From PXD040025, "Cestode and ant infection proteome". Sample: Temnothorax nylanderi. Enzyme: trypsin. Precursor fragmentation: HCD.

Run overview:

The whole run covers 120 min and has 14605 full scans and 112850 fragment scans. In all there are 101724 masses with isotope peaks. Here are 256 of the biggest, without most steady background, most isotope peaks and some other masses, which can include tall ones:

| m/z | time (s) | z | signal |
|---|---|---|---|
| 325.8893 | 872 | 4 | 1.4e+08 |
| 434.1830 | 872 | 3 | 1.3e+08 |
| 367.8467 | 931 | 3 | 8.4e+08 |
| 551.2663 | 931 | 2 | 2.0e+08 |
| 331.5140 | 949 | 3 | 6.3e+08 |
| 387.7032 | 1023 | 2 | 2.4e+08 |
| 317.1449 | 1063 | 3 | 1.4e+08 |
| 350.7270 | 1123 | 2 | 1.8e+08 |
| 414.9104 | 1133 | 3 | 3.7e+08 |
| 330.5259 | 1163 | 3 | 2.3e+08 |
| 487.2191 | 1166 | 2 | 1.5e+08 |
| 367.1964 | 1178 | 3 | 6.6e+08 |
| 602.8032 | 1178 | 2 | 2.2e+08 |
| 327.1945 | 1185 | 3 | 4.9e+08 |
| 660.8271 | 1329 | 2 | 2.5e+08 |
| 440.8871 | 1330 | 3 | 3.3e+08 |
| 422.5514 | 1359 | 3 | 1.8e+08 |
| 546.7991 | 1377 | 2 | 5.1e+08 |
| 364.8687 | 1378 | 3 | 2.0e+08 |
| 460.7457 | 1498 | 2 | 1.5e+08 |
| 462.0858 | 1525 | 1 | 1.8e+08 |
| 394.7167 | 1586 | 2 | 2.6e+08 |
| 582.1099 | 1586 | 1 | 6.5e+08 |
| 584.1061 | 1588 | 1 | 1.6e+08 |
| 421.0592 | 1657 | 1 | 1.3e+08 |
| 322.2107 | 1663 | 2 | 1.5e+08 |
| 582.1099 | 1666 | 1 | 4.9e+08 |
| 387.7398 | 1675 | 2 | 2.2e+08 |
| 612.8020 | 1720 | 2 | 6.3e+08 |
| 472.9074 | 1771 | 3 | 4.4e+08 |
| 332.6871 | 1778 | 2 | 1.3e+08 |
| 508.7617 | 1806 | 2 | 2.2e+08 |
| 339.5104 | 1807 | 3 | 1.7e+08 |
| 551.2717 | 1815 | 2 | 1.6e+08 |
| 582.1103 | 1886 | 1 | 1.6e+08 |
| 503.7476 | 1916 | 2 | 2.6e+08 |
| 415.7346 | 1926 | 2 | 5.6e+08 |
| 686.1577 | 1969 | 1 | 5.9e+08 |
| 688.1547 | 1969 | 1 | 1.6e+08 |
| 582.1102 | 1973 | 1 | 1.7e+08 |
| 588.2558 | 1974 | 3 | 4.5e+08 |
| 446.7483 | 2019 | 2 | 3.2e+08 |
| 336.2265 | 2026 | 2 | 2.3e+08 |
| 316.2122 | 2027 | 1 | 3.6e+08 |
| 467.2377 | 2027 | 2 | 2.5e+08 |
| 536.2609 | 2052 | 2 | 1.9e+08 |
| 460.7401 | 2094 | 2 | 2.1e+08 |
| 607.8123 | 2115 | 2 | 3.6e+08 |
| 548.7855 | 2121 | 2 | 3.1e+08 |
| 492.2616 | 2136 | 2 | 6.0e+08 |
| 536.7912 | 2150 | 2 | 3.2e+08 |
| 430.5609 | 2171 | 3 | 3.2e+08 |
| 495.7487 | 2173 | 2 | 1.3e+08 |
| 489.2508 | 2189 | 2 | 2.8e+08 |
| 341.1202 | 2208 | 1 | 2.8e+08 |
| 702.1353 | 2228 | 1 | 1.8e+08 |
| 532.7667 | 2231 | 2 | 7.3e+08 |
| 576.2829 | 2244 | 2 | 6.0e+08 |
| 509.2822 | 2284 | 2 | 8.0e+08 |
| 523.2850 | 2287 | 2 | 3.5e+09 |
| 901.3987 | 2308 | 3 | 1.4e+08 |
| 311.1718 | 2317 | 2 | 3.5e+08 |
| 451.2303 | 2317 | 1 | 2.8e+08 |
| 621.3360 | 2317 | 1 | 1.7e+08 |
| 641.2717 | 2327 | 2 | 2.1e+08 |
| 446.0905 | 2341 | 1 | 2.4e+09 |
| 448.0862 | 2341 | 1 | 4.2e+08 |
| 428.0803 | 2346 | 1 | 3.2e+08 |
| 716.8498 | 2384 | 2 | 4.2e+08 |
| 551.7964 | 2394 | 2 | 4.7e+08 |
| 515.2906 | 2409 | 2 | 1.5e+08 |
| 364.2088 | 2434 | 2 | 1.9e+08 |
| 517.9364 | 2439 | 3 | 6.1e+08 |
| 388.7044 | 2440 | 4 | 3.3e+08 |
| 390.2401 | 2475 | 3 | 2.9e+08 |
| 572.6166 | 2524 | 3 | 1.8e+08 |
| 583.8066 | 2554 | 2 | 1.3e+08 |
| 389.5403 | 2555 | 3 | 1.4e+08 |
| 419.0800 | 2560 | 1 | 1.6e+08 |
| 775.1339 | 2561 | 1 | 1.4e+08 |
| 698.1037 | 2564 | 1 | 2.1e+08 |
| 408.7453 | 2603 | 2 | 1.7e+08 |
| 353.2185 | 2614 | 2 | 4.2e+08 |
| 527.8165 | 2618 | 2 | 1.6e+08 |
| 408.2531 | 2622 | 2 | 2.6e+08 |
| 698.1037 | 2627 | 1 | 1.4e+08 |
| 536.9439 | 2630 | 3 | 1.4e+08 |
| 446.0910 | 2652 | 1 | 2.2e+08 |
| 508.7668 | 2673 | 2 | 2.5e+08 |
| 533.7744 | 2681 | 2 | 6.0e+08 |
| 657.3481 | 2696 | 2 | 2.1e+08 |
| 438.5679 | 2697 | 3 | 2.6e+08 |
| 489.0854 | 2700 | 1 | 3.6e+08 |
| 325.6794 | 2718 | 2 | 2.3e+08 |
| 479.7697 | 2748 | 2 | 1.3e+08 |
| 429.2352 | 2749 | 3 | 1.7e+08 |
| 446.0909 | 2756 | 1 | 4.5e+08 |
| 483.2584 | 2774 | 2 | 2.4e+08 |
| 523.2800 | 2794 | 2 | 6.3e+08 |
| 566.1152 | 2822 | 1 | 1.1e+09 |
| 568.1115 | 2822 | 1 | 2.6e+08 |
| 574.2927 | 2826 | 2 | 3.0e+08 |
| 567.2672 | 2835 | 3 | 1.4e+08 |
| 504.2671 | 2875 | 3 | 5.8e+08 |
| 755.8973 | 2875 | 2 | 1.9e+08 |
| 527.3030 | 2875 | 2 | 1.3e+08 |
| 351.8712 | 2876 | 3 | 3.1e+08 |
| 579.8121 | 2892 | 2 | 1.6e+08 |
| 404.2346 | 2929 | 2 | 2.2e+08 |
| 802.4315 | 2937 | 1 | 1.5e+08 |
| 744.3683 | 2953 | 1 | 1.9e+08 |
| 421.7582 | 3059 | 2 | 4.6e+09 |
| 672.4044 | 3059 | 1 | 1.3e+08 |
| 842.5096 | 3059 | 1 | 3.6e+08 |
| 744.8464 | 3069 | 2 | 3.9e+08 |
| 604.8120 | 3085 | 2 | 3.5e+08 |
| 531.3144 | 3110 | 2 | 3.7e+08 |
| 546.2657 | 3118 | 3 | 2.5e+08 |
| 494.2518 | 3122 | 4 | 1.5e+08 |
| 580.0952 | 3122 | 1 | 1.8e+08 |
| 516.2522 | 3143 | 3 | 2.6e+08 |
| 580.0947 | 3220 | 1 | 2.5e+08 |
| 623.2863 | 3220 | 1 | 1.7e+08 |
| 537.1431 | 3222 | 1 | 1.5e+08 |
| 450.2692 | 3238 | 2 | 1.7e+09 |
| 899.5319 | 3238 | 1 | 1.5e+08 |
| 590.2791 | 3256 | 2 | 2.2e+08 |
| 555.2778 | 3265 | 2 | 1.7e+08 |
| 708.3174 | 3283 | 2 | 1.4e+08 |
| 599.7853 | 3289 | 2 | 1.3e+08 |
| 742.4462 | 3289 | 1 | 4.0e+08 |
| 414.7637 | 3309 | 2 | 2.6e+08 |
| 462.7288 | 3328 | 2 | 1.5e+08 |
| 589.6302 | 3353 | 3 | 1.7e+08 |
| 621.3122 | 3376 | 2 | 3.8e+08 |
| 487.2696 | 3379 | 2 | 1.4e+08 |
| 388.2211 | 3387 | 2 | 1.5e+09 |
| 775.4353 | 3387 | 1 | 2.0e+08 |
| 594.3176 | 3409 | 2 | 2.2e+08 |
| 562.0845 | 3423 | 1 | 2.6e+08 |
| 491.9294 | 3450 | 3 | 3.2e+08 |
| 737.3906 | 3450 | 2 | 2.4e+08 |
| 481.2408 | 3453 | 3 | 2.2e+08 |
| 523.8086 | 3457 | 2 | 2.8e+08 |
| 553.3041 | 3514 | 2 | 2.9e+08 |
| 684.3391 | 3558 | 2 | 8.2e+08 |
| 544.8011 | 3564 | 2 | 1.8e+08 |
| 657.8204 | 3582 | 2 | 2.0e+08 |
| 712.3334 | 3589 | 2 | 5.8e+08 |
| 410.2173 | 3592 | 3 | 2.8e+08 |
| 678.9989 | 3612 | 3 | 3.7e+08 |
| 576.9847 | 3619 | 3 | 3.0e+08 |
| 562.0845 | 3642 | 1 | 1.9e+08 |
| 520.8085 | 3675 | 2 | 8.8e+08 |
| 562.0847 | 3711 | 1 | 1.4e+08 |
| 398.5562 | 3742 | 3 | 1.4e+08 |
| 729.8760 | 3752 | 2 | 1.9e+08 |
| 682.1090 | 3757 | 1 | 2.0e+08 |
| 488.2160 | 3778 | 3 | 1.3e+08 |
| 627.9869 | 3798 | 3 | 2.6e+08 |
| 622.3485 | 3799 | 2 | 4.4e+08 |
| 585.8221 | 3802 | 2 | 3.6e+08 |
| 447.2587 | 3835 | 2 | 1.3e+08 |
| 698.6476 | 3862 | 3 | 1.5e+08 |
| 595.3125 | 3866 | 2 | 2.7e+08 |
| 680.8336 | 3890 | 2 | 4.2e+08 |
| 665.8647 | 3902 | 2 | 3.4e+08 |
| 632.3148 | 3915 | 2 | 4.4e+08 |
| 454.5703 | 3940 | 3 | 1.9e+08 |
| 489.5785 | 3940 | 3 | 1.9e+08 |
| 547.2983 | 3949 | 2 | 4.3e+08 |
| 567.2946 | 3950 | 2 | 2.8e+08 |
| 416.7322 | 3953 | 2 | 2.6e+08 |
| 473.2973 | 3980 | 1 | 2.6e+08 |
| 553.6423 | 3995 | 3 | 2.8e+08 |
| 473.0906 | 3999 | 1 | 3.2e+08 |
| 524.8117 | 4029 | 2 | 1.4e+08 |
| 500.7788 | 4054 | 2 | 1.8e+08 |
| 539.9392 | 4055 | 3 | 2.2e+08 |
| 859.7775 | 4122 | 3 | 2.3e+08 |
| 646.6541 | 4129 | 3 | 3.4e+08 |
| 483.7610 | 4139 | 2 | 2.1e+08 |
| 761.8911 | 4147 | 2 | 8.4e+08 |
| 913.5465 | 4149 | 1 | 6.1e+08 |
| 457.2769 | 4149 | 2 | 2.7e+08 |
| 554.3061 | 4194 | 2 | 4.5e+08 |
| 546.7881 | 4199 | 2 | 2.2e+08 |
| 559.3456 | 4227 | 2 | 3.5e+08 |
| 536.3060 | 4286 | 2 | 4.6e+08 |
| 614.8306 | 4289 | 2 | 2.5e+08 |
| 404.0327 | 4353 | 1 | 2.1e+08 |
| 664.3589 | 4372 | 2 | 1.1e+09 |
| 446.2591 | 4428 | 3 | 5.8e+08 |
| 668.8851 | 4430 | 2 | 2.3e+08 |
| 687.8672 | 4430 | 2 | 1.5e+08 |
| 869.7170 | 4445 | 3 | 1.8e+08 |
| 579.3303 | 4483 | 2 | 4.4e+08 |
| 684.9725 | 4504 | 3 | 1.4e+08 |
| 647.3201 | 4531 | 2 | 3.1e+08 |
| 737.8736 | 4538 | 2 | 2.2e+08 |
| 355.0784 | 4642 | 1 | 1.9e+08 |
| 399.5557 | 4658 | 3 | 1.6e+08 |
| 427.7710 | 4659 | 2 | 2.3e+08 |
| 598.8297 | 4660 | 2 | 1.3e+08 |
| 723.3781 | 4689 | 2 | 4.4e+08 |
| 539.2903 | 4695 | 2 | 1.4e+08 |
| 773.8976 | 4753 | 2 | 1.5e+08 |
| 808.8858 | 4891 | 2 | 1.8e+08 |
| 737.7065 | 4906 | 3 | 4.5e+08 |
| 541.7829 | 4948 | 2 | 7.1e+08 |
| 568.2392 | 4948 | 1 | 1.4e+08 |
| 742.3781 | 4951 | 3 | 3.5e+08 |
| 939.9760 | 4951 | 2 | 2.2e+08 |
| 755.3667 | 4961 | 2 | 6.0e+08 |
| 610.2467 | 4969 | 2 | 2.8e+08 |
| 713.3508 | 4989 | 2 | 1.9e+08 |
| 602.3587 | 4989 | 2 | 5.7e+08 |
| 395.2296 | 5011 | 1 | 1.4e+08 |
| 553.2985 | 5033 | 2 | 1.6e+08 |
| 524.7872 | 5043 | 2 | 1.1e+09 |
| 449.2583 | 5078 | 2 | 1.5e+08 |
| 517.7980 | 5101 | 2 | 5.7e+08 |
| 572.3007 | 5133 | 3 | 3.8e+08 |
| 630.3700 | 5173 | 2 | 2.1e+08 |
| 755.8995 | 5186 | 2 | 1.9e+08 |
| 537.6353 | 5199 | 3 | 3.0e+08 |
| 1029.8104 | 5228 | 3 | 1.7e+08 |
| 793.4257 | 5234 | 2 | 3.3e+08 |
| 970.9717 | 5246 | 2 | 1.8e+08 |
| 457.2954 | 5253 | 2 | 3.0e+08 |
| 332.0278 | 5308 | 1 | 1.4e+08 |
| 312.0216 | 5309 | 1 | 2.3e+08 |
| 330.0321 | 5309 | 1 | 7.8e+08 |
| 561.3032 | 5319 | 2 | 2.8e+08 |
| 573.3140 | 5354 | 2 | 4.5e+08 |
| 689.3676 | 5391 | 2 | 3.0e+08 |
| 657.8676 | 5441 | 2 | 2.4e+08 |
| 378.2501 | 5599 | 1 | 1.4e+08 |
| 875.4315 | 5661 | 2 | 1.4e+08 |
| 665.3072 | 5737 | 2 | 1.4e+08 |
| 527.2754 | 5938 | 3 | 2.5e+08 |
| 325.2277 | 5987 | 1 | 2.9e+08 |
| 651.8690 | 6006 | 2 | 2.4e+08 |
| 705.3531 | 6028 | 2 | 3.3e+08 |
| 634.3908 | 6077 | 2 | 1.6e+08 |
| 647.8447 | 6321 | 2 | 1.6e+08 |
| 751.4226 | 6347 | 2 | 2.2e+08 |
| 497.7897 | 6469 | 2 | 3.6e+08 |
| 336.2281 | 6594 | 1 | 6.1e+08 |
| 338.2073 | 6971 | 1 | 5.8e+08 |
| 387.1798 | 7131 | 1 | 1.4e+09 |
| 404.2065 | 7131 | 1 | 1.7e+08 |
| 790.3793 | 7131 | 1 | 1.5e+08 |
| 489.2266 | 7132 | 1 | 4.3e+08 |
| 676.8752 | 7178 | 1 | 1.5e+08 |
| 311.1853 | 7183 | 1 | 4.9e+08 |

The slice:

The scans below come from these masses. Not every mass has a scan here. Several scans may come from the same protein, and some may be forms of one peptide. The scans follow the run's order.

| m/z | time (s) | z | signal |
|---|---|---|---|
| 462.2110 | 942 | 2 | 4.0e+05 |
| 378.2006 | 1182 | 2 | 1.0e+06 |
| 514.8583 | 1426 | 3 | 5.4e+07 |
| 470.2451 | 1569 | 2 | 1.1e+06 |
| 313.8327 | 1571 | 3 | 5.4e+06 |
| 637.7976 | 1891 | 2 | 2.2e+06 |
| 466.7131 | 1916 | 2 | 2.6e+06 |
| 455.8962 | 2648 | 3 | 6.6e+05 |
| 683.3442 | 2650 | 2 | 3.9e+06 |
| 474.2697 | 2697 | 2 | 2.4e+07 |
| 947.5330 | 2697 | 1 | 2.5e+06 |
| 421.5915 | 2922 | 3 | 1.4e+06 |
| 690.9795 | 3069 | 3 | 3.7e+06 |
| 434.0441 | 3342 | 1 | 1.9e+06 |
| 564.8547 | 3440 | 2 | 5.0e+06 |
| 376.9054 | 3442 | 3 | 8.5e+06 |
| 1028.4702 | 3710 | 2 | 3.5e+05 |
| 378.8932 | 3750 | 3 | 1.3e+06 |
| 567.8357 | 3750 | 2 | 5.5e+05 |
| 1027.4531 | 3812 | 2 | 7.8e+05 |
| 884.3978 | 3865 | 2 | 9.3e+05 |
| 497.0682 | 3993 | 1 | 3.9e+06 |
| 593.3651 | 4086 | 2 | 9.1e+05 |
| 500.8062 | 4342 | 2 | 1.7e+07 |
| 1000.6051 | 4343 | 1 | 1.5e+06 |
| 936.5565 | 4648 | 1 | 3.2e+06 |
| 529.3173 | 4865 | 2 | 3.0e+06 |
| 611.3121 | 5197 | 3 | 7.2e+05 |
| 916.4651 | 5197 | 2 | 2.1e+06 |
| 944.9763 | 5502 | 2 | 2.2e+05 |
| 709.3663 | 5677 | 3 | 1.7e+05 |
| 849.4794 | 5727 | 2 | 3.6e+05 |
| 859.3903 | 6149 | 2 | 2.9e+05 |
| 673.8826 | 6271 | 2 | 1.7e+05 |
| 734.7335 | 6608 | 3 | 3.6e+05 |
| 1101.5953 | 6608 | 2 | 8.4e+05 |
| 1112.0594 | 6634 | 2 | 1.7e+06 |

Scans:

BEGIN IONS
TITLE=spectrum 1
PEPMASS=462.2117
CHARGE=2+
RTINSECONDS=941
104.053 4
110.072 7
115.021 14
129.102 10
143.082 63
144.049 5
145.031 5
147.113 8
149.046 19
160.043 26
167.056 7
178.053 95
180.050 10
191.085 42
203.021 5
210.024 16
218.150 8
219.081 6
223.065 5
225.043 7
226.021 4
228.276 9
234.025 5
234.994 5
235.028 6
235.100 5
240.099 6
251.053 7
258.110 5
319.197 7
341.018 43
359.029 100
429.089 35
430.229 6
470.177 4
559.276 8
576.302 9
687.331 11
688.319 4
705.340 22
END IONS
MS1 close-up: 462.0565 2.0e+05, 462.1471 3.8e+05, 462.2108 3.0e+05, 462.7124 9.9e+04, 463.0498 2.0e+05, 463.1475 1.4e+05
Assignment: SMEQETAK
Confidence: fairly high
Peak assignments:
a2 191.085
y6 705.340
y6-H2O 687.331
y1-H2O 129.102
y5 576.302
y5-NH3 559.276
y2 218.150
y1 147.113
y3 319.197
b2 219.081
y4-H2O 430.229
immonium M 104.053
y6-NH3 688.319

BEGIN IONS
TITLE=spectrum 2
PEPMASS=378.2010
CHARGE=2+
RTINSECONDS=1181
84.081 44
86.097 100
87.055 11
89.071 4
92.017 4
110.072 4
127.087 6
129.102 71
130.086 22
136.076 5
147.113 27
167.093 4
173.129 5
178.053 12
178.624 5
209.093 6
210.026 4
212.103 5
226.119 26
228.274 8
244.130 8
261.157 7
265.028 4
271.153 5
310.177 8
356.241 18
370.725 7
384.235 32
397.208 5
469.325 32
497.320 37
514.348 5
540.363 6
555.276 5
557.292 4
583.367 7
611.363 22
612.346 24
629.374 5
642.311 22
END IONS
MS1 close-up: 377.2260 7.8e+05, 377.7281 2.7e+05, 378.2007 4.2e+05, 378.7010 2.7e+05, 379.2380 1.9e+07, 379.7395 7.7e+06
Assignment: ISGTSYK
Confidence: high
Peak assignments:
immonium L/I 86.097
y1-H2O 129.102
immonium K-NH3 84.081
y1 147.113
y6 642.311
y1-NH3 130.086
y2 310.177
y5 555.276
a2 173.129
y3 397.208
immonium Y 136.076

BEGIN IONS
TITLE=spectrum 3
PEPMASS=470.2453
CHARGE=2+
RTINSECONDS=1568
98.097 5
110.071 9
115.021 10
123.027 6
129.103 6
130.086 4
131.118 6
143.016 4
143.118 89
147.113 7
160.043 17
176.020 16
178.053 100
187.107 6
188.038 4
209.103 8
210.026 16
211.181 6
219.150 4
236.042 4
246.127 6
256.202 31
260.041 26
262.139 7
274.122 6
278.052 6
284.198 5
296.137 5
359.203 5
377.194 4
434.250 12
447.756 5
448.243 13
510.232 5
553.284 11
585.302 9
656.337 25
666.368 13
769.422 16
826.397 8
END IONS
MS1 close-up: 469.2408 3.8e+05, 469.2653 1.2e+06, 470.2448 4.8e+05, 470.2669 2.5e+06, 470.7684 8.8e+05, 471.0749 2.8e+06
Assignment: IC(+57.02)IGHPSR
Confidence: fairly high
Peak assignments:
y6 666.368
y5 553.284
immonium H 110.071
y7 826.397
b2 274.122
a2 246.127
y3 359.203

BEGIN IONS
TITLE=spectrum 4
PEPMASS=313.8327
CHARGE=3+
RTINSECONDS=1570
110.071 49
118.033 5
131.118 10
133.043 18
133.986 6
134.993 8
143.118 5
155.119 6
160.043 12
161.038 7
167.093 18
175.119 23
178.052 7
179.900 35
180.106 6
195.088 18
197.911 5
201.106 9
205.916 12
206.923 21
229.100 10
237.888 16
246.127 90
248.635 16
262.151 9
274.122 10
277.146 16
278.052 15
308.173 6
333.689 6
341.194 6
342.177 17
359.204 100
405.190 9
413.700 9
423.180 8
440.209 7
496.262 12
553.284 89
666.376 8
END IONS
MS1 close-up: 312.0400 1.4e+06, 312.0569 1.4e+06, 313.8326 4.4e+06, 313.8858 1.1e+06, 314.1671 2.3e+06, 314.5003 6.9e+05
The same neutral mass as scan 3, at another charge and at about the same time. Recurring here: scan 3's b2, y3 and y5.
Assignment: IC(+57.02)IGHPSR
Confidence: high
Peak assignments:
y3 359.204
a2 246.127
y5 553.284
immonium H 110.071
y1 175.119
immonium C(cam) 133.043
int(GH-CO) 167.093
int(GH) 195.088
y3-NH3 342.177
y5++ 277.146
y4++ 248.635
y4 496.262
b2 274.122
y7++ 413.700
y2 262.151
y7-NH3++ 405.190
y6++ 333.689
y3-H2O 341.194
int(IGH) 308.173
y3++ 180.106

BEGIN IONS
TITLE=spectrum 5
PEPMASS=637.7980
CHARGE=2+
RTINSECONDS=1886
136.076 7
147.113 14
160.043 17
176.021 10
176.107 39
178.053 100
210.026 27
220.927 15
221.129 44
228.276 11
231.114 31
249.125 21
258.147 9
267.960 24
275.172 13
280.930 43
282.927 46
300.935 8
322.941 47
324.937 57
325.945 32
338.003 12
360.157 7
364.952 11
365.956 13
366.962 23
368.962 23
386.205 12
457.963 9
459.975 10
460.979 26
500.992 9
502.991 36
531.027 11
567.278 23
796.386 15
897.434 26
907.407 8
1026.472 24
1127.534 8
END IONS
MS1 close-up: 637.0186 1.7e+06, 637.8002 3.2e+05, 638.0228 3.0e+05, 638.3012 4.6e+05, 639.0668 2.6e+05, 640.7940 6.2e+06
Assignment: FTETTQYEQK
Confidence: high
Peak assignments:
a2 221.129
b2-H2O 231.114
y7 897.434
y8 1026.472
y4 567.278
b2 249.125
y6 796.386
y1 147.113
y2 275.172
y3-H2O 386.205
y2-NH3 258.147
y9 1127.534
immonium Y 136.076
b3-H2O 360.157

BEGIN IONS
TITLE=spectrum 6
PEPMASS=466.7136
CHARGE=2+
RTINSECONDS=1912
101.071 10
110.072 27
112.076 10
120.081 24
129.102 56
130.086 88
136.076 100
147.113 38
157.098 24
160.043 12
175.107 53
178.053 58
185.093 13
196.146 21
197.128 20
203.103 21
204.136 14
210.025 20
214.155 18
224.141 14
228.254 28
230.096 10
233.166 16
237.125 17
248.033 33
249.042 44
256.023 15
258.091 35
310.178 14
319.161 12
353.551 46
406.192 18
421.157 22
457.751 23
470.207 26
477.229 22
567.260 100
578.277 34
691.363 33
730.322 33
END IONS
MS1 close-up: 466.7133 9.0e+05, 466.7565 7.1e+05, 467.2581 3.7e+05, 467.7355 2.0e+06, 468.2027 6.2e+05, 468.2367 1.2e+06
Assignment: TTYPC(+57.02)YK
Confidence: high
Peak assignments:
immonium Y 136.076
y4 567.260
y1-NH3 130.086
y1-H2O 129.102
a2 175.107
y1 147.113
y5 730.322
y3 470.207
int(YPC(+57.02)) 421.157
b2 203.103
y2 310.178
b2-H2O 185.093
Likely interfering peptide: QLLTASGDK (2+, m/z 466.76): y3 319.161, y4 406.192, y5 477.229, y6 578.277, y7 691.363

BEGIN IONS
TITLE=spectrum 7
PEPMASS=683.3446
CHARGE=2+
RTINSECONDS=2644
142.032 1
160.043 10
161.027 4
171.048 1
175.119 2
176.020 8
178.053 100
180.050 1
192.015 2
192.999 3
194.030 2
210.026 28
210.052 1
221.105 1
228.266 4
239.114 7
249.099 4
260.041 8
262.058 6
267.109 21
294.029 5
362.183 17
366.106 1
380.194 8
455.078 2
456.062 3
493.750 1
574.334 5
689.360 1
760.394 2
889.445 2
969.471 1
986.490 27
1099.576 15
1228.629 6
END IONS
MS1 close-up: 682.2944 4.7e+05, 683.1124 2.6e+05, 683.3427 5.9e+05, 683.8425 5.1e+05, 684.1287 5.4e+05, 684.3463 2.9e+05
Assignment: HELPEADLTQGR
Confidence: high
Peak assignments:
y9 986.490
b2 267.109
b3-H2O 362.183
y10 1099.576
b3 380.194
a2 239.114
y11 1228.629
y5 574.334
b2-H2O 249.099
y7 760.394
y8 889.445
y1 175.119
y6 689.360
y9++ 493.750
y9-NH3 969.471

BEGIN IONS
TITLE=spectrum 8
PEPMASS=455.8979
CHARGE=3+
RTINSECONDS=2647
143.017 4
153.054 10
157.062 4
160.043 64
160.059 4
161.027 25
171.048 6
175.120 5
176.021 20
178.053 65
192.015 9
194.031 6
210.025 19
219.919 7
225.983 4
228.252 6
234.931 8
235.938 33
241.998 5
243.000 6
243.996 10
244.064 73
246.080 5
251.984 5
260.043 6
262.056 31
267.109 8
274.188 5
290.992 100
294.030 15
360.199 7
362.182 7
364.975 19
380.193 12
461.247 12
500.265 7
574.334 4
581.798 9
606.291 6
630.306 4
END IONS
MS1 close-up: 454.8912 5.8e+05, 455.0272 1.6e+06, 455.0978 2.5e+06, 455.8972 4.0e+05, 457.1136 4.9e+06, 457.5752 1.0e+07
The same neutral mass as scan 7, in a different charge state and at about the same time. Shared peaks include that scan's b2, b3, y1 and y5.
Assignment: HELPEADLTQGR
Confidence: fairly high
Peak assignments:
y4 461.247
b3 380.193
b2 267.109
b3-H2O 362.182
y3 360.199
b5 606.291
y1 175.120
y5 574.334

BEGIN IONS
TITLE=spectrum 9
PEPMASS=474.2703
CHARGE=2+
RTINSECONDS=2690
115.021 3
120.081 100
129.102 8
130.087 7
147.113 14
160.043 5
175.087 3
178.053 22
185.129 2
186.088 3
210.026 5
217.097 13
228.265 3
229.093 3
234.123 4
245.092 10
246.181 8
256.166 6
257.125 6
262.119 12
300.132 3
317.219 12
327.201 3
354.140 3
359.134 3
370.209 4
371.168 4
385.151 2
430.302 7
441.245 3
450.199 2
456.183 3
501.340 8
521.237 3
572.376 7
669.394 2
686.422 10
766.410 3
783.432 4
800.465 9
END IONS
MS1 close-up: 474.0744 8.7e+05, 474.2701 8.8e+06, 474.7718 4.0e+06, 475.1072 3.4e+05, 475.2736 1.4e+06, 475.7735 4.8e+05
Assignment: FNNAAIAVK
Confidence: high
Peak assignments:
immonium F 120.081
y1 147.113
b2 262.119
y3 317.219
y7 686.422
b2-NH3 245.092
y8 800.465
y1-H2O 129.102
y5 501.340
y2 246.181
y1-NH3 130.087
y6 572.376
y4 430.302
int(NAA) 257.125
int(AAI) 256.166
int(NNAA) 371.168
a2 234.123
int(NAAI) 370.209
y8-NH3 783.432
int(NA) 186.088
int(NNA) 300.132
b3-NH3 359.134
int(NN) 229.093
int(AAIA) 327.201
int(AI) 185.129
y7-NH3 669.394

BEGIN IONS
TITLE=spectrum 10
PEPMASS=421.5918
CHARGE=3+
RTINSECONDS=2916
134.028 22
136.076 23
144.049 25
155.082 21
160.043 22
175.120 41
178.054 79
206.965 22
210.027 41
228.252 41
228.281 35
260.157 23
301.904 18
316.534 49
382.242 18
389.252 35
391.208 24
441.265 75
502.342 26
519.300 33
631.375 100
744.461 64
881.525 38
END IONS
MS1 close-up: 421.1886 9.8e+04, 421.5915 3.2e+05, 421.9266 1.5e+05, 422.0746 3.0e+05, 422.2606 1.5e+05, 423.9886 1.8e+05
Assignment: KGPVHLEIITR
Confidence: high
Peak assignments:
y5 631.375
y7++ 441.265
y6 744.461
y1 175.120
y7 881.525
y3 389.252
b5 519.300
y4 502.342
int(GPVH) 391.208
b5++ 260.157
int(GP) 155.082
b4 382.242

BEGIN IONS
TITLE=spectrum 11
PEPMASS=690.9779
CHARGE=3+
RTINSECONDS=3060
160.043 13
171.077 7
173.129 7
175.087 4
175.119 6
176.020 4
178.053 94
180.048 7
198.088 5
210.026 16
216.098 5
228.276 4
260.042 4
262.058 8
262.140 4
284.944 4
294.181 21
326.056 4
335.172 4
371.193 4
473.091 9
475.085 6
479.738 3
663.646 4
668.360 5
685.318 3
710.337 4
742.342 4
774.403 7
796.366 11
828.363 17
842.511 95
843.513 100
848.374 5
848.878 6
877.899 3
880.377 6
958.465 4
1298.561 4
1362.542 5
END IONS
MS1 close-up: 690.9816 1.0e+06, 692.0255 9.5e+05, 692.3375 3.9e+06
Assignment: QSTVGDC(+57.02)NTERPGM(+15.99)LDFK
Confidence: fairly high
Peak assignments:
y2 294.181
y14++ 828.363
y14-CH4SO++ 796.366
b16-H2O++ 880.377
b2-H2O 198.088
b2 216.098
y12++ 742.342
y12-CH4SO++ 710.337
y5++ 335.172
y15++ 877.899

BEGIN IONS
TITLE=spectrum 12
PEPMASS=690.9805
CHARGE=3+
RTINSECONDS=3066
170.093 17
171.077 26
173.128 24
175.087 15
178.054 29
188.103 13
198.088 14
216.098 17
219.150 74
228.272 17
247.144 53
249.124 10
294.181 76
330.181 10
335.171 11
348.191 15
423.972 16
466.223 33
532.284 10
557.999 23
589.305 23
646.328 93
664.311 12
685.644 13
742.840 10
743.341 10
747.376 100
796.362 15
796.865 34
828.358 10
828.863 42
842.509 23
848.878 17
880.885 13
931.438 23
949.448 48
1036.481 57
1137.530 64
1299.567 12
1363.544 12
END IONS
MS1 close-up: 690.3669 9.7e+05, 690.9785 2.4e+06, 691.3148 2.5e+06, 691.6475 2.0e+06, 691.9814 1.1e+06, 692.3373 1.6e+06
Same precursor as scan 11 and at about the same time. Shared peaks include scan 11's b2, y2, y5++ and y14++.
Assignment: QSTVGDC(+57.02)NTERPGM(+15.99)LDFK
Confidence: low
Peak assignments:
y2 294.181
b2 216.098
y14-CH4SO++ 796.362
b2-H2O 198.088
a2 188.103
y5++ 335.171
y14++ 828.358

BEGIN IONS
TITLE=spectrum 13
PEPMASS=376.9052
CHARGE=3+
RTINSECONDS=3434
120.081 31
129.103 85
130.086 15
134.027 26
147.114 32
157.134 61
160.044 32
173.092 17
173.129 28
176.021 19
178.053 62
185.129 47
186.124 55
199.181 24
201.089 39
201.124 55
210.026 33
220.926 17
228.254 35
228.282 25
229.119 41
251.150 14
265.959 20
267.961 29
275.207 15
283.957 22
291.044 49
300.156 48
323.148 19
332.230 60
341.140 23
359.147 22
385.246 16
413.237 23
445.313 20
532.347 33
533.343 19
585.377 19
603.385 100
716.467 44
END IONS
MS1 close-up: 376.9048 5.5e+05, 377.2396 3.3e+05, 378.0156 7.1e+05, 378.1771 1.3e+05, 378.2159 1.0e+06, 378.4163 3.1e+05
Assignment: VEALIASIGKK
Confidence: high
Peak assignments:
y6 603.385
y1-H2O 129.103
y3 332.230
a2 201.124
b3 300.156
y7 716.467
b2 229.119
y5 532.347
y1 147.114
b4 413.237
y4 445.313
y6-H2O 585.377
a4 385.246
y2 275.207
y1-NH3 130.086

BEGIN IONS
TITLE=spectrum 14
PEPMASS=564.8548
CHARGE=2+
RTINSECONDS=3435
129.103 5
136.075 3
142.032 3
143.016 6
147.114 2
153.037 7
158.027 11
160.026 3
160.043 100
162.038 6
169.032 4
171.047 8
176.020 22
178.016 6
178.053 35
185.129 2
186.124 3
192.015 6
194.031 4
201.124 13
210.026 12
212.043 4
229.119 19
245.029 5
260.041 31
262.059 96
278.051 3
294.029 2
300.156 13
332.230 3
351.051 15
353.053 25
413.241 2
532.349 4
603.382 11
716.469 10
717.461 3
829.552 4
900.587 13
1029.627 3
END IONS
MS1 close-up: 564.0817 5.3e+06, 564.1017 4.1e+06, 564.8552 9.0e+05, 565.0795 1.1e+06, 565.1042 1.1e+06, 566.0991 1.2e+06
Same neutral mass as scan 13, in a different charge state and at about the same time. The peaks in common include that scan's b2, b3, b4, y1, y3, y5, y6 and y7.
Assignment: VEALIASIGKK
Confidence: high
Peak assignments:
b2 229.119
a2 201.124
y9 900.587
b3 300.156
y6 603.382
y7 716.469
y1-H2O 129.103
y5 532.349
y8 829.552
y10 1029.627
y3 332.230
y1 147.114
b4 413.241

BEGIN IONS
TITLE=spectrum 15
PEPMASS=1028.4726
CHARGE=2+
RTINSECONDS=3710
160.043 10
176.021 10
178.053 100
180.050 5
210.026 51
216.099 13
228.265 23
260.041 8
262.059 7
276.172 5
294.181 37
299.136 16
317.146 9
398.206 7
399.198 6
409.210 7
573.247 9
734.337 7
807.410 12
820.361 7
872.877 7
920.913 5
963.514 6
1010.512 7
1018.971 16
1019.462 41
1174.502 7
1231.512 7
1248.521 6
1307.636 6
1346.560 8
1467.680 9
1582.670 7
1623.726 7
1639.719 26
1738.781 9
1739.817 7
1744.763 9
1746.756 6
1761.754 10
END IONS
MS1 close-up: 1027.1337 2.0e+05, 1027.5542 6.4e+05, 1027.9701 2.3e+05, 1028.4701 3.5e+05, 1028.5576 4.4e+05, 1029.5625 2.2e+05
Assignment: QSTVGDC(+57.02)NTERPGMLDFK at M+1
Confidence: high
Peak assignments:
p-NH3++ 1019.462
y2 294.181
y14 1639.719
p-H2O++ 1018.971
b3-H2O 299.136
b2 216.099
y7 807.410
b16 1761.754
y12 1467.680
y15 1738.781
b3 317.146
y3 409.210
y13 1582.670
b16-NH3++ 872.877
b11-NH3 1231.512
y14++ 820.361
b4-H2O 398.206
y12++ 734.337
b11 1248.521
y8 963.514
y11 1307.636
y2-H2O 276.172

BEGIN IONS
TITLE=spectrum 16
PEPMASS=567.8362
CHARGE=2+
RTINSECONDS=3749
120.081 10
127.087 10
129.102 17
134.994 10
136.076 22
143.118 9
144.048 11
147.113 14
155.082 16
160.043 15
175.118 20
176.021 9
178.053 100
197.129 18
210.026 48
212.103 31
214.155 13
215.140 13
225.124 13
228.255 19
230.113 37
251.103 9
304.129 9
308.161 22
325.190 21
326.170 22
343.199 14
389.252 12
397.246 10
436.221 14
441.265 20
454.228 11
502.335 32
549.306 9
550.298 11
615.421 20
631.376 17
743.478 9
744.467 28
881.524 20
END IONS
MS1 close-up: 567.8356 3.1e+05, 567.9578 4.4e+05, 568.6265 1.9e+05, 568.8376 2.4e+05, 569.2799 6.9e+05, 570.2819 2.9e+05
Compared with scan 10, this peptide measures about 128.10 Da lighter. Shared peaks include that scan's y1, y3, y4, y5, y6, y7 and y7++.
Assignment: GPVHLEIITR
Confidence: high
Peak assignments:
y4 502.335
y6 744.467
y1 175.118
y7++ 441.265
y7 881.524
y5 631.376
b2 155.082
y3 389.252
a2 127.087

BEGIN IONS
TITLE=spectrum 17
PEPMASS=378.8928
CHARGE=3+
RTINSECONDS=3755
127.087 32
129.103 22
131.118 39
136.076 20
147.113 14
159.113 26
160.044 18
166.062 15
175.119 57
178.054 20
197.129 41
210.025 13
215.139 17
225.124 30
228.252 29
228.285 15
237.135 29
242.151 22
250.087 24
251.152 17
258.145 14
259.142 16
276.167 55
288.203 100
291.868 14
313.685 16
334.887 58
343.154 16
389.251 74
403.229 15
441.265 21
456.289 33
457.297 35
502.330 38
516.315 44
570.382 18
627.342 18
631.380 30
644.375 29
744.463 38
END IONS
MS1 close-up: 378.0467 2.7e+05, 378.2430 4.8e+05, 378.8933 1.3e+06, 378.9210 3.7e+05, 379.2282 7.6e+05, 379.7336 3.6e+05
The same neutral mass as scan 16, in a different charge state and at about the same time. The peaks in common include that scan's y1, y3, y4, y5, y6 and y7++.
Assignment: GPVHLEIITR
Confidence: high
Peak assignments:
y3 389.251
y1 175.119
y2 276.167
y4 502.330
y6 744.463
a2 127.087
y5 631.380
y7++ 441.265
y2-NH3 259.142

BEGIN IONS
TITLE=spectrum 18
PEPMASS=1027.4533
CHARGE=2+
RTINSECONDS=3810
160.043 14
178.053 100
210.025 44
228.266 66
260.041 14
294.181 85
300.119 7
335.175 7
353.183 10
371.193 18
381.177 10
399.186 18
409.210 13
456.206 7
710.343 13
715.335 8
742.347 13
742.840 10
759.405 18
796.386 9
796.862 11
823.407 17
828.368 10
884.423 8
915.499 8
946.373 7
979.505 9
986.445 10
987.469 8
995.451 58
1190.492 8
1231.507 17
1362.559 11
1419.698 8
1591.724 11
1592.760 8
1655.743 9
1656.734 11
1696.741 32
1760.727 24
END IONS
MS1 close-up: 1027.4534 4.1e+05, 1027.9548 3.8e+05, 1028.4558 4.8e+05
Against scan 11, this peptide measures about 17.02 Da lighter. Recurring here: scan 11's y2, y12++ and y14++.
Assignment: (-17.03)-QSTVGDC(+57.02)NTERPGM(+15.99)LDFK
Confidence: fairly high
Peak assignments:
y2 294.181
p-CH4SO++ 995.451
b16-CH4SO 1696.741
b16 1760.727
b4 399.186
a4 371.193
y7-CH4SO 759.405
b11 1231.507
y7 823.407
y12++ 742.347
y12-CH4SO++ 710.343
y3 409.210
y14-CH4SO 1591.724
y14 isotope 1656.734
y14++ 828.368
b4-H2O 381.177
y14 1655.743
y8 979.505
b9 946.373
b3 300.119
b5 456.206

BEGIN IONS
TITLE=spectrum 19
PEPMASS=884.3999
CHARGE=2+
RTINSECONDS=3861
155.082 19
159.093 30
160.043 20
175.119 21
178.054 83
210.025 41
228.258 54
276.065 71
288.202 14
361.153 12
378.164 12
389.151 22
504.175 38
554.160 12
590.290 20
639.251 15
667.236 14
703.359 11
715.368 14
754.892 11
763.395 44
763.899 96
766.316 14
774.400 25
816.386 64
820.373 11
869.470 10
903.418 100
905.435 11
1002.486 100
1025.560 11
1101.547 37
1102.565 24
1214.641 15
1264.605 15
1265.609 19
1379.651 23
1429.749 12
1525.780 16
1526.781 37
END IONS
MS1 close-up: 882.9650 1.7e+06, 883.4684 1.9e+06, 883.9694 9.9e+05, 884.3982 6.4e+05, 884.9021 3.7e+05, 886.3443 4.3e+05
Assignment: C(+57.02)DIDYVVSPEGETQR
Confidence: high
Peak assignments:
y9 1002.486
y8 903.418
b2 276.065
y7 816.386
b4 504.175
y10 1101.547
y12 1379.651
b3 389.151
y1 175.119
y5 590.290
y11 isotope 1265.609
y11 1264.605
b5 667.236
b6 766.316
int(DYV) 378.164
a3 361.153

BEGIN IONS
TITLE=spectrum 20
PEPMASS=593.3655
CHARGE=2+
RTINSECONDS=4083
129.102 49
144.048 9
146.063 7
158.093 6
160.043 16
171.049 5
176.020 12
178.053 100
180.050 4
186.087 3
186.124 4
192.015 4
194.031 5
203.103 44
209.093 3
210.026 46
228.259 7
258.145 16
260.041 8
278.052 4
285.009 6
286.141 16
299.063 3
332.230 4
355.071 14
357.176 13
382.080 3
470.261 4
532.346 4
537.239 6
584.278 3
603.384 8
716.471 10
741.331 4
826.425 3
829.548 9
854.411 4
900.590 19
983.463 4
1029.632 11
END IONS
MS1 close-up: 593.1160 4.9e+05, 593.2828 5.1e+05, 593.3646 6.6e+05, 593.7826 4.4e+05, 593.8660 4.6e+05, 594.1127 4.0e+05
Compared with scan 14, this peptide measures about 57.02 Da heavier. The peaks in common include that scan's y3, y5, y6, y7, y8, y9 and y10. Moved by the same mass: scan 14's b2 to 286.141, b3 to 357.176, b4 to 470.261.
Assignment: (+57.02)-VEALIASIGKK
Confidence: fairly high
Peak assignments:
a1 129.102
y9 900.590
a2 258.145
b2 286.141
b3 357.176
y10 1029.632
y7 716.471
y8 829.548
y6 603.384
b4 470.261
y3 332.230
y5 532.346

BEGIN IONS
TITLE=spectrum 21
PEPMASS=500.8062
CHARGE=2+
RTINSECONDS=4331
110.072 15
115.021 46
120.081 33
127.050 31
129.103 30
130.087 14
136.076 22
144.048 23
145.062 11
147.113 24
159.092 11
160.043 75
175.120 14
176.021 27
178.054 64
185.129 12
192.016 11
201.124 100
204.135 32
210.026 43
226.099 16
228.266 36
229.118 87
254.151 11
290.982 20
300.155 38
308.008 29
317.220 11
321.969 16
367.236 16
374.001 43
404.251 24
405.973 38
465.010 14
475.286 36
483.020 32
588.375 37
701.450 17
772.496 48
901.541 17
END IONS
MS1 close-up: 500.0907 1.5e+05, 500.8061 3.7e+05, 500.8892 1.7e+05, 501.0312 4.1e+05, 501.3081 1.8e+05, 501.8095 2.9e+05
Compared with scan 13, this peptide measures about 128.10 Da lighter. Shared peaks include that scan's b2, b3 and y1. Shifted by that mass: that scan's y3 to 204.135 (y2 here), y4 to 317.220 (y3 here), y5 to 404.251 (y4 here), y6 to 475.286 (y5 here), y7 to 588.375 (y6 here).
Assignment: VEALIASIGK
Confidence: high
Peak assignments:
a2 201.124
b2 229.118
y8 772.496
b3 300.155
y6 588.375
y5 475.286
y2 204.135
y1-H2O 129.103
y4 404.251
y1 147.113
y9 901.541
y7 701.450
y1-NH3 130.087
y3 317.220

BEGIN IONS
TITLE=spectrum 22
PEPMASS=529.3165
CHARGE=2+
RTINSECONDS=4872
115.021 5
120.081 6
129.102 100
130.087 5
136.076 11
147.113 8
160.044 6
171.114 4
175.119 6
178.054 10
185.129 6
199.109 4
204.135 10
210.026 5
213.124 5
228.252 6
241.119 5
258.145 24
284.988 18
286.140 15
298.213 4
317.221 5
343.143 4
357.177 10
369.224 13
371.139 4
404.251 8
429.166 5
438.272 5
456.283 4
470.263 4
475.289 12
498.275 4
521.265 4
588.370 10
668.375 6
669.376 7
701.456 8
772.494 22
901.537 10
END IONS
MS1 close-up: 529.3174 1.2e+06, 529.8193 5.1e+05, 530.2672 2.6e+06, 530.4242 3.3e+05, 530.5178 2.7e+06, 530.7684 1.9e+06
Compared with scan 21, this peptide measures about 57.02 Da heavier. Recurring here: that scan's y2, y3, y4, y5, y6, y7, y8 and y9. Moved by the same mass: that scan's b2 to 286.140, b3 to 357.177.
Assignment: (+57.02)-VEALIASIGK
Confidence: fairly high
Peak assignments:
a1 129.102
a2 258.145
y8 772.494
b2 286.140
y5 475.289
b3 357.177
y9 901.537
y2 204.135
y6 588.370
y4 404.251
y1 147.113
y7 701.456
int(AL) 185.129
y1-NH3 130.087
y3 317.221
b4 470.263
int(IG) 171.114
int(ALI) 298.213

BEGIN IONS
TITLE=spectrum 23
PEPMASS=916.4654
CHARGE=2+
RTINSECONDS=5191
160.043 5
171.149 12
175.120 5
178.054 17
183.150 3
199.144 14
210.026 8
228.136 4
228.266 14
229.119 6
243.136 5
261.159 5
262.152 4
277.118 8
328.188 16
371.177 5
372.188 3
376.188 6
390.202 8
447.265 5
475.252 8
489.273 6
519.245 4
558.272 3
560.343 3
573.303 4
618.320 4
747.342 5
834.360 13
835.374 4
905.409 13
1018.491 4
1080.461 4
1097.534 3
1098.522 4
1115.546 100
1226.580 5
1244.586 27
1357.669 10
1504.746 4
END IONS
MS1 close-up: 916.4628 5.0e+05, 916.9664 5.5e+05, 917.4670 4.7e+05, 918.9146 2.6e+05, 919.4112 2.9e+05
Assignment: VVEFLEPIASGNNAESR
Confidence: high
Peak assignments:
y11 1115.546
y12 1244.586
b3 328.188
b2 199.144
y9 905.409
y8 834.360
a2 171.149
y13 1357.669
int(EF) 277.118
int(EFL) 390.202
b4 475.252
int(VEFL) 489.273
int(VE) 229.119
int(VEF) 376.188
int(LE) 243.136
int(FL) 261.159
y12-H2O 1226.580
y7 747.342
y1 175.120
y2 262.152
y11-NH3 1098.522
int(EFLE) 519.245
y14 1504.746
y10 1018.491
y11++ 558.272
y11-H2O 1097.534

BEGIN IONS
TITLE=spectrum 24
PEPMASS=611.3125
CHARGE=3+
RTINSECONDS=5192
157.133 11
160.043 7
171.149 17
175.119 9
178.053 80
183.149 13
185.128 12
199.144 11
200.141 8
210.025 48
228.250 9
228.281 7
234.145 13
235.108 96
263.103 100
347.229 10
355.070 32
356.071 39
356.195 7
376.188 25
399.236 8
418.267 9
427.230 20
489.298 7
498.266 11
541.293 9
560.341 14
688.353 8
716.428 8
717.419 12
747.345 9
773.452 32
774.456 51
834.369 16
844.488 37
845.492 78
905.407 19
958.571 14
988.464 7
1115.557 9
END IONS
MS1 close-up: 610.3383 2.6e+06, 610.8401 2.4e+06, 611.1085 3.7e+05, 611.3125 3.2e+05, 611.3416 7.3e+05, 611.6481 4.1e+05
Same neutral mass as scan 23, at another charge and at about the same time. Shared peaks include that scan's b2, y1, y7, y8, y9 and y11.
Assignment: VVEFLEPIASGNNAESR
Confidence: fairly high
Peak assignments:
y9 905.407
a2 171.149
y8 834.369
b2 199.144
y1 175.119
y7 747.345
y11 1115.557
Likely interfering peptide: DFIAGGVAAAISK (2+, m/z 610.34): y2 234.145, b2 263.103, y3 347.229, b3 376.188, y4 418.267, y6 560.341, y8 716.428, y9 773.452, y10 844.488

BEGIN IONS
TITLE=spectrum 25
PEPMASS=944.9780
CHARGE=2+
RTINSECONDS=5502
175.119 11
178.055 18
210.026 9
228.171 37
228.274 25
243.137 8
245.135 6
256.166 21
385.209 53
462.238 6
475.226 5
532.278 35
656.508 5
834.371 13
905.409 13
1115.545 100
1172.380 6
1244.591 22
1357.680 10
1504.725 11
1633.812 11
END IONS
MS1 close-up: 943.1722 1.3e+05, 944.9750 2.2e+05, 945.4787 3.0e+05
Against scan 23, the neutral mass is about 57.03 Da heavier. Recurring here: that scan's y1, y8, y9, y11, y12 and y13. Moved by the same mass: that scan's b2 to 256.166, b3 to 385.209, b4 to 532.278.
Assignment: (+57.02)-VVEFLEPIASGNNAESR
Confidence: medium
Peak assignments:
y11 1115.545
b3 385.209
a2 228.171
b4 532.278
y12 1244.591
b2 256.166
y9 905.409
y8 834.371
y1 175.119
y13 1357.680

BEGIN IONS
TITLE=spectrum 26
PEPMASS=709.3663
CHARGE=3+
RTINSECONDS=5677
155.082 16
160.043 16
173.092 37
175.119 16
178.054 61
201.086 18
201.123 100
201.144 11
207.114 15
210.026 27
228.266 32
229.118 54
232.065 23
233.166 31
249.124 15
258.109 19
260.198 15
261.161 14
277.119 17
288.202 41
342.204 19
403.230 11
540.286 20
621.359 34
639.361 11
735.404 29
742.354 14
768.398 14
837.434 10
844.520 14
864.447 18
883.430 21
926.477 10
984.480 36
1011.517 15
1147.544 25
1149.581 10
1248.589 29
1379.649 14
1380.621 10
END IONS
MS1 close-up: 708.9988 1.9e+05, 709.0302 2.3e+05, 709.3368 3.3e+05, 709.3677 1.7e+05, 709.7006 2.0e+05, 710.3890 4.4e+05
Assignment: AEGIFHSLATSFENPTYIK at M+1
Confidence: fairly high
Peak assignments:
a2 173.092
y5 621.359
y6 735.404
b3 258.109
y7 864.447
b2 201.086
y2 260.198
y8 1011.517
b7 742.354
b8-H2O 837.434
b9 926.477

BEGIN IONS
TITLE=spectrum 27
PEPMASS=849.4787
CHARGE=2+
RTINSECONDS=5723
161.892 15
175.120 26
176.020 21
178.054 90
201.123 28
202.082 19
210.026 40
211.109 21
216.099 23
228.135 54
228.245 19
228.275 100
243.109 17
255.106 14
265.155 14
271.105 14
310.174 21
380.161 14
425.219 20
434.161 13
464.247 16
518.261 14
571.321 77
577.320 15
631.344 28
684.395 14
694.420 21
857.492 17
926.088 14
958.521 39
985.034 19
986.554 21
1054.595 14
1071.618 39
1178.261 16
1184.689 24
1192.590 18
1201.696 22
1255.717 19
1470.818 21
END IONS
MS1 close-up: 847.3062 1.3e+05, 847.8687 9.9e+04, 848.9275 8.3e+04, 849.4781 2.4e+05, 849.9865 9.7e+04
Assignment: VQNTAILTYGTLIYK
Confidence: high
Peak assignments:
b2 228.135
y9 1071.618
y8 958.521
y10 1184.689
y6 694.420
y13 1470.818
y2 310.174
b2-NH3 211.109
b4-H2O 425.219
y11 1255.717
y7 857.492
y9-NH3 1054.595

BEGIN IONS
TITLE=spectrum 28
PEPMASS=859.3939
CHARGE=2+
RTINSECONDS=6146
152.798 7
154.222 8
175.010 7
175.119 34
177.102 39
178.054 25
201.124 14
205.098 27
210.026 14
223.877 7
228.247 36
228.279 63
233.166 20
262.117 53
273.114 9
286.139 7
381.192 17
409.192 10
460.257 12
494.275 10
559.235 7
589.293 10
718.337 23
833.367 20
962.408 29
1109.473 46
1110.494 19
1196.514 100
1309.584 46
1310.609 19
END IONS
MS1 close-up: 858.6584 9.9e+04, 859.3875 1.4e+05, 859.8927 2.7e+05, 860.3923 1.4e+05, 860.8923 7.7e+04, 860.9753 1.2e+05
Assignment: GFGFLSFEDEEAVDR
Confidence: high
Peak assignments:
y10 1196.514
b3 262.117
y11 1309.584
y9 1109.473
a2 177.102
y1 175.119
y8 962.408
b2 205.098
y6 718.337
y7 833.367
a4 381.192
int(LS) 201.124
y4 460.257
y5 589.293
b4 409.192
int(AVD) 286.139

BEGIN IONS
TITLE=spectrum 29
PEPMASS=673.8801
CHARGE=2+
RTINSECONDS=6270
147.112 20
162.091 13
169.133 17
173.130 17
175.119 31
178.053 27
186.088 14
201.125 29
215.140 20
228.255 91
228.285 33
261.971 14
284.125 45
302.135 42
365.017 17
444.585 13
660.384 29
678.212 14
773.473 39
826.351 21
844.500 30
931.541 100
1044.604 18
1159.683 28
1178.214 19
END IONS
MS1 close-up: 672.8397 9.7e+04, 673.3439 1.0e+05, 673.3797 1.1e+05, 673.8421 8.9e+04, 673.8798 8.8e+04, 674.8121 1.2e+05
Assignment: VSDISAIQLLMR at M+1
Confidence: high
Peak assignments:
y8 931.541
b3-H2O 284.125
b3 302.135
y6 773.473
y1 175.119
y7 844.500
y5 660.384
int(IS) 201.125
int(IS-CO) 173.130

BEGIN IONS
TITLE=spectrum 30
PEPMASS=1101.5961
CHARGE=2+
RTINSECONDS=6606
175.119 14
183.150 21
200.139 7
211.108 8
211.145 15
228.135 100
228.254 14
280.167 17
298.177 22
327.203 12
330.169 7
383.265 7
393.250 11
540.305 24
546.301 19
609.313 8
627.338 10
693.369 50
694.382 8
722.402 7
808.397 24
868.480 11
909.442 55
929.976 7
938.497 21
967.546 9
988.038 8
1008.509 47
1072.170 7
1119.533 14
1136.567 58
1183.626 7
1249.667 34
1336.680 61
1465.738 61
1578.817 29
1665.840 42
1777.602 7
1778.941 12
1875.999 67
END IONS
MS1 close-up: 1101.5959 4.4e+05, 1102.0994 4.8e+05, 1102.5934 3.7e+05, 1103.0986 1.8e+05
Assignment: INVPLSLESLQVTDFGTNVR
Confidence: high
Peak assignments:
b2 228.135
y17 1875.999
y13 1465.738
y12 1336.680
y10 1136.567
y8 909.442
y6 693.369
y9 1008.509
y15 1665.840
y11 1249.667
y14 1578.817
int(PLSLE) 540.305
y7 808.397
int(PLS) 298.177
int(PL-CO) 183.150
y17++ 938.497
y5 546.301
int(PLS-H2O) 280.167
int(PL) 211.145
y10-NH3 1119.533
y1 175.119
b3 327.203
y16 1778.941
int(PLSLES) 627.338
b2-NH3 211.108
y18++ 988.038
a2 200.139
y17-NH3++ 929.976
int(SLE) 330.169

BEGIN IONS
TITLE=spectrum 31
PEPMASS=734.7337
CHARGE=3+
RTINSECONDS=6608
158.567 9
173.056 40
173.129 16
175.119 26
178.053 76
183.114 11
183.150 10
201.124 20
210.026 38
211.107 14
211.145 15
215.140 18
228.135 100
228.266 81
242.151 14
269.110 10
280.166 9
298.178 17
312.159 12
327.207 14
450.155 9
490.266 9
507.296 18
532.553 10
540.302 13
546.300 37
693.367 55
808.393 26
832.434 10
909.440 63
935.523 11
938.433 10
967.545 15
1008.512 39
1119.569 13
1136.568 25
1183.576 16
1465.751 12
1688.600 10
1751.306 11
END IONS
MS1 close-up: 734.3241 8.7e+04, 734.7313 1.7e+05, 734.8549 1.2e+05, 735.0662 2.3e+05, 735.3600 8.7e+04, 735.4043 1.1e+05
The same neutral mass as scan 30, in a different charge state and at about the same time. Shared peaks include scan 30's b3, y1, y5, y6, y7, y8, y9 and y10.
Assignment: INVPLSLESLQVTDFGTNVR
Confidence: high
Peak assignments:
b2 228.135
y8 909.440
y6 693.367
y9 1008.512
y5 546.300
y1 175.119
y7 808.393
y10 1136.568
int(LS) 201.124
int(PLS) 298.178
int(LS-CO) 173.129
int(PL) 211.145
b3 327.207
int(LQ) 242.151
b2-NH3 211.107
int(PLSLE) 540.302
int(LS-H2O) 183.114
b9-H2O 935.523
int(PL-CO) 183.150
int(PLS-H2O) 280.166

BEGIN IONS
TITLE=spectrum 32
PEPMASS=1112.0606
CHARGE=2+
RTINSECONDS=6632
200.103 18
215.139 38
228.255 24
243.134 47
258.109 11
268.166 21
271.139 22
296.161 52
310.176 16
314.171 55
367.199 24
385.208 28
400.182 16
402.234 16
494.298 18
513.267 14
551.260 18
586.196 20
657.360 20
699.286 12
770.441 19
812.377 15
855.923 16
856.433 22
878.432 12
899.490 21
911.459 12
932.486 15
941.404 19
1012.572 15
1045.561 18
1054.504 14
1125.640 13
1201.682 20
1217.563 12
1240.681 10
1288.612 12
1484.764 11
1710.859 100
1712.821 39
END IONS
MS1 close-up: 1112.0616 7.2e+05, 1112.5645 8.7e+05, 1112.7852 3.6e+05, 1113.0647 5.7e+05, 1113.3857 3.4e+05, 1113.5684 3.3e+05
Assignment: ELAAQPEDEDLLELYALYK
Confidence: high
Peak assignments:
y14 1710.859
b3 314.171
b3-H2O 296.161
b2 243.134
a2 215.139
b4 385.208
b4-H2O 367.199
int(AAQ) 271.139
y7 899.490
y5 657.360
int(PEDED) 586.196
y6 770.441
y4 494.298
int(AQ) 200.103
y14++ 855.923
y2 310.176
y8 1012.572
b5 513.267
int(PEDEDL) 699.286
y12 1484.764
y10 1240.681

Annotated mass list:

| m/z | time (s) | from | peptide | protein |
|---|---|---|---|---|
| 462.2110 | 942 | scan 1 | SMEQETAK | Acyl-CoA-binding protein isoform X1 (A0A6J1QDH4) |
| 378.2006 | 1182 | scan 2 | ISGTSYK | Uncharacterized protein LOC112459757 isoform X1 (A0A6J1QGM3) |
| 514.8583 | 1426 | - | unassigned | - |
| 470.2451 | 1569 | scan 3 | IC(+57.02)IGHPSR | Uncharacterized protein LOC112459757 isoform X1 (A0A6J1QGM3) |
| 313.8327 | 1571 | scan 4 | IC(+57.02)IGHPSR | Uncharacterized protein LOC112459757 isoform X1 (A0A6J1QGM3) |
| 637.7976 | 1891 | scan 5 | FTETTQYEQK | a variant or close relative of Uncharacterized protein LOC112459757 isoform X1 (A0A6J1QGM3) |
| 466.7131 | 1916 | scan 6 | TTYPC(+57.02)YK | Uncharacterized protein LOC112459757 isoform X1 (A0A6J1QGM3) |
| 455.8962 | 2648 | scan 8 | HELPEADLTQGR | Uncharacterized protein LOC112459757 isoform X1 (A0A6J1QGM3) |
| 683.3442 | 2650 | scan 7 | HELPEADLTQGR | Uncharacterized protein LOC112459757 isoform X1 (A0A6J1QGM3) |
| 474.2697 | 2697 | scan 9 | FNNAAIAVK | Acyl-CoA-binding protein isoform X1 (A0A6J1QDH4) |
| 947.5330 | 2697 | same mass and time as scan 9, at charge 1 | FNNAAIAVK | Acyl-CoA-binding protein isoform X1 (A0A6J1QDH4) |
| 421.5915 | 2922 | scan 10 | KGPVHLEIITR | Uncharacterized protein LOC112459757 isoform X1 (A0A6J1QGM3) |
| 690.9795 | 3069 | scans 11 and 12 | QSTVGDC(+57.02)NTERPGM(+15.99)LDFK | Acyl-CoA-binding protein isoform X1 (A0A6J1QDH4) |
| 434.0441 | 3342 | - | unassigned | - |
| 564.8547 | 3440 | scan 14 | VEALIASIGKK | Acyl-CoA-binding protein isoform X1 (A0A6J1QDH4) |
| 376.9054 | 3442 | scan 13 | VEALIASIGKK | Acyl-CoA-binding protein isoform X1 (A0A6J1QDH4) |
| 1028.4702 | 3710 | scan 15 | QSTVGDC(+57.02)NTERPGMLDFK at M+1 | Acyl-CoA-binding protein isoform X1 (A0A6J1QDH4) |
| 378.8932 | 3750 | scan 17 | GPVHLEIITR | Uncharacterized protein LOC112459757 isoform X1 (A0A6J1QGM3) |
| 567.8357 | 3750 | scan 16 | GPVHLEIITR | Uncharacterized protein LOC112459757 isoform X1 (A0A6J1QGM3) |
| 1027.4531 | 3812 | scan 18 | (-17.03)-QSTVGDC(+57.02)NTERPGM(+15.99)LDFK | Acyl-CoA-binding protein isoform X1 (A0A6J1QDH4) |
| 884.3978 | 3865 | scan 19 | C(+57.02)DIDYVVSPEGETQR | Uncharacterized protein LOC112459757 isoform X1 (A0A6J1QGM3) |
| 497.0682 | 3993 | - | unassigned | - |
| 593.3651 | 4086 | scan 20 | (+57.02)-VEALIASIGKK | Acyl-CoA-binding protein isoform X1 (A0A6J1QDH4) |
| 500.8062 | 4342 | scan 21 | VEALIASIGK | Acyl-CoA-binding protein isoform X1 (A0A6J1QDH4) |
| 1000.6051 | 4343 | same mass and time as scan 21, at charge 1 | VEALIASIGK | Acyl-CoA-binding protein isoform X1 (A0A6J1QDH4) |
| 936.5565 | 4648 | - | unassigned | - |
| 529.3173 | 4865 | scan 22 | (+57.02)-VEALIASIGK | Acyl-CoA-binding protein isoform X1 (A0A6J1QDH4) |
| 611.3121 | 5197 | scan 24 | VVEFLEPIASGNNAESR | Uncharacterized protein LOC112459757 isoform X1 (A0A6J1QGM3) |
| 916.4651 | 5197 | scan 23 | VVEFLEPIASGNNAESR | Uncharacterized protein LOC112459757 isoform X1 (A0A6J1QGM3) |
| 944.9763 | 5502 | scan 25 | (+57.02)-VVEFLEPIASGNNAESR (uncertain) | Uncharacterized protein LOC112459757 isoform X1 (A0A6J1QGM3), if the peptide is right |
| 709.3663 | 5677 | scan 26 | AEGIFHSLATSFENPTYIK at M+1 | Uncharacterized protein LOC112459757 isoform X1 (A0A6J1QGM3) |
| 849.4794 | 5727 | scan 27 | VQNTAILTYGTLIYK | Uncharacterized protein LOC112459757 isoform X1 (A0A6J1QGM3) |
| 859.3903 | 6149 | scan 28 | GFGFLSFEDEEAVDR | Heterogeneous nuclear ribonucleoprotein 27C isoform X1 (A0A6J1QCM8) |
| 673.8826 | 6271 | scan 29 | VSDISAIQLLMR at M+1 | Uncharacterized protein LOC112459757 isoform X1 (A0A6J1QGM3) |
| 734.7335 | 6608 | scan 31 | INVPLSLESLQVTDFGTNVR | Uncharacterized protein LOC112459757 isoform X1 (A0A6J1QGM3) |
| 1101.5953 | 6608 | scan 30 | INVPLSLESLQVTDFGTNVR | Uncharacterized protein LOC112459757 isoform X1 (A0A6J1QGM3) |
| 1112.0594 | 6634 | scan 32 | ELAAQPEDEDLLELYALYK | Acyl-CoA-binding protein isoform X1 (A0A6J1QDH4) |

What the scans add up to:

- Scans 1, 9, 11, 13, 14, 15, 18, 20, 21, 22 and 32: 6 peptides of Acyl-CoA-binding protein isoform X1 (LOC112460101, A0A6J1QDH4, Temnothorax curvispinosus). These scans cover residues 55-100, 113-120 and 127-137 of its 137 residues. Scan 12 may belong here too.
- Scans 2, 3, 4, 5, 6, 7, 8, 10, 16, 17, 19, 23, 24, 26, 27, 29, 30 and 31: 13 peptides of Uncharacterized protein LOC112459757 isoform X1 (LOC112459757, A0A6J1QGM3, Temnothorax curvispinosus) or of its close relatives. Scan 25 may belong here too.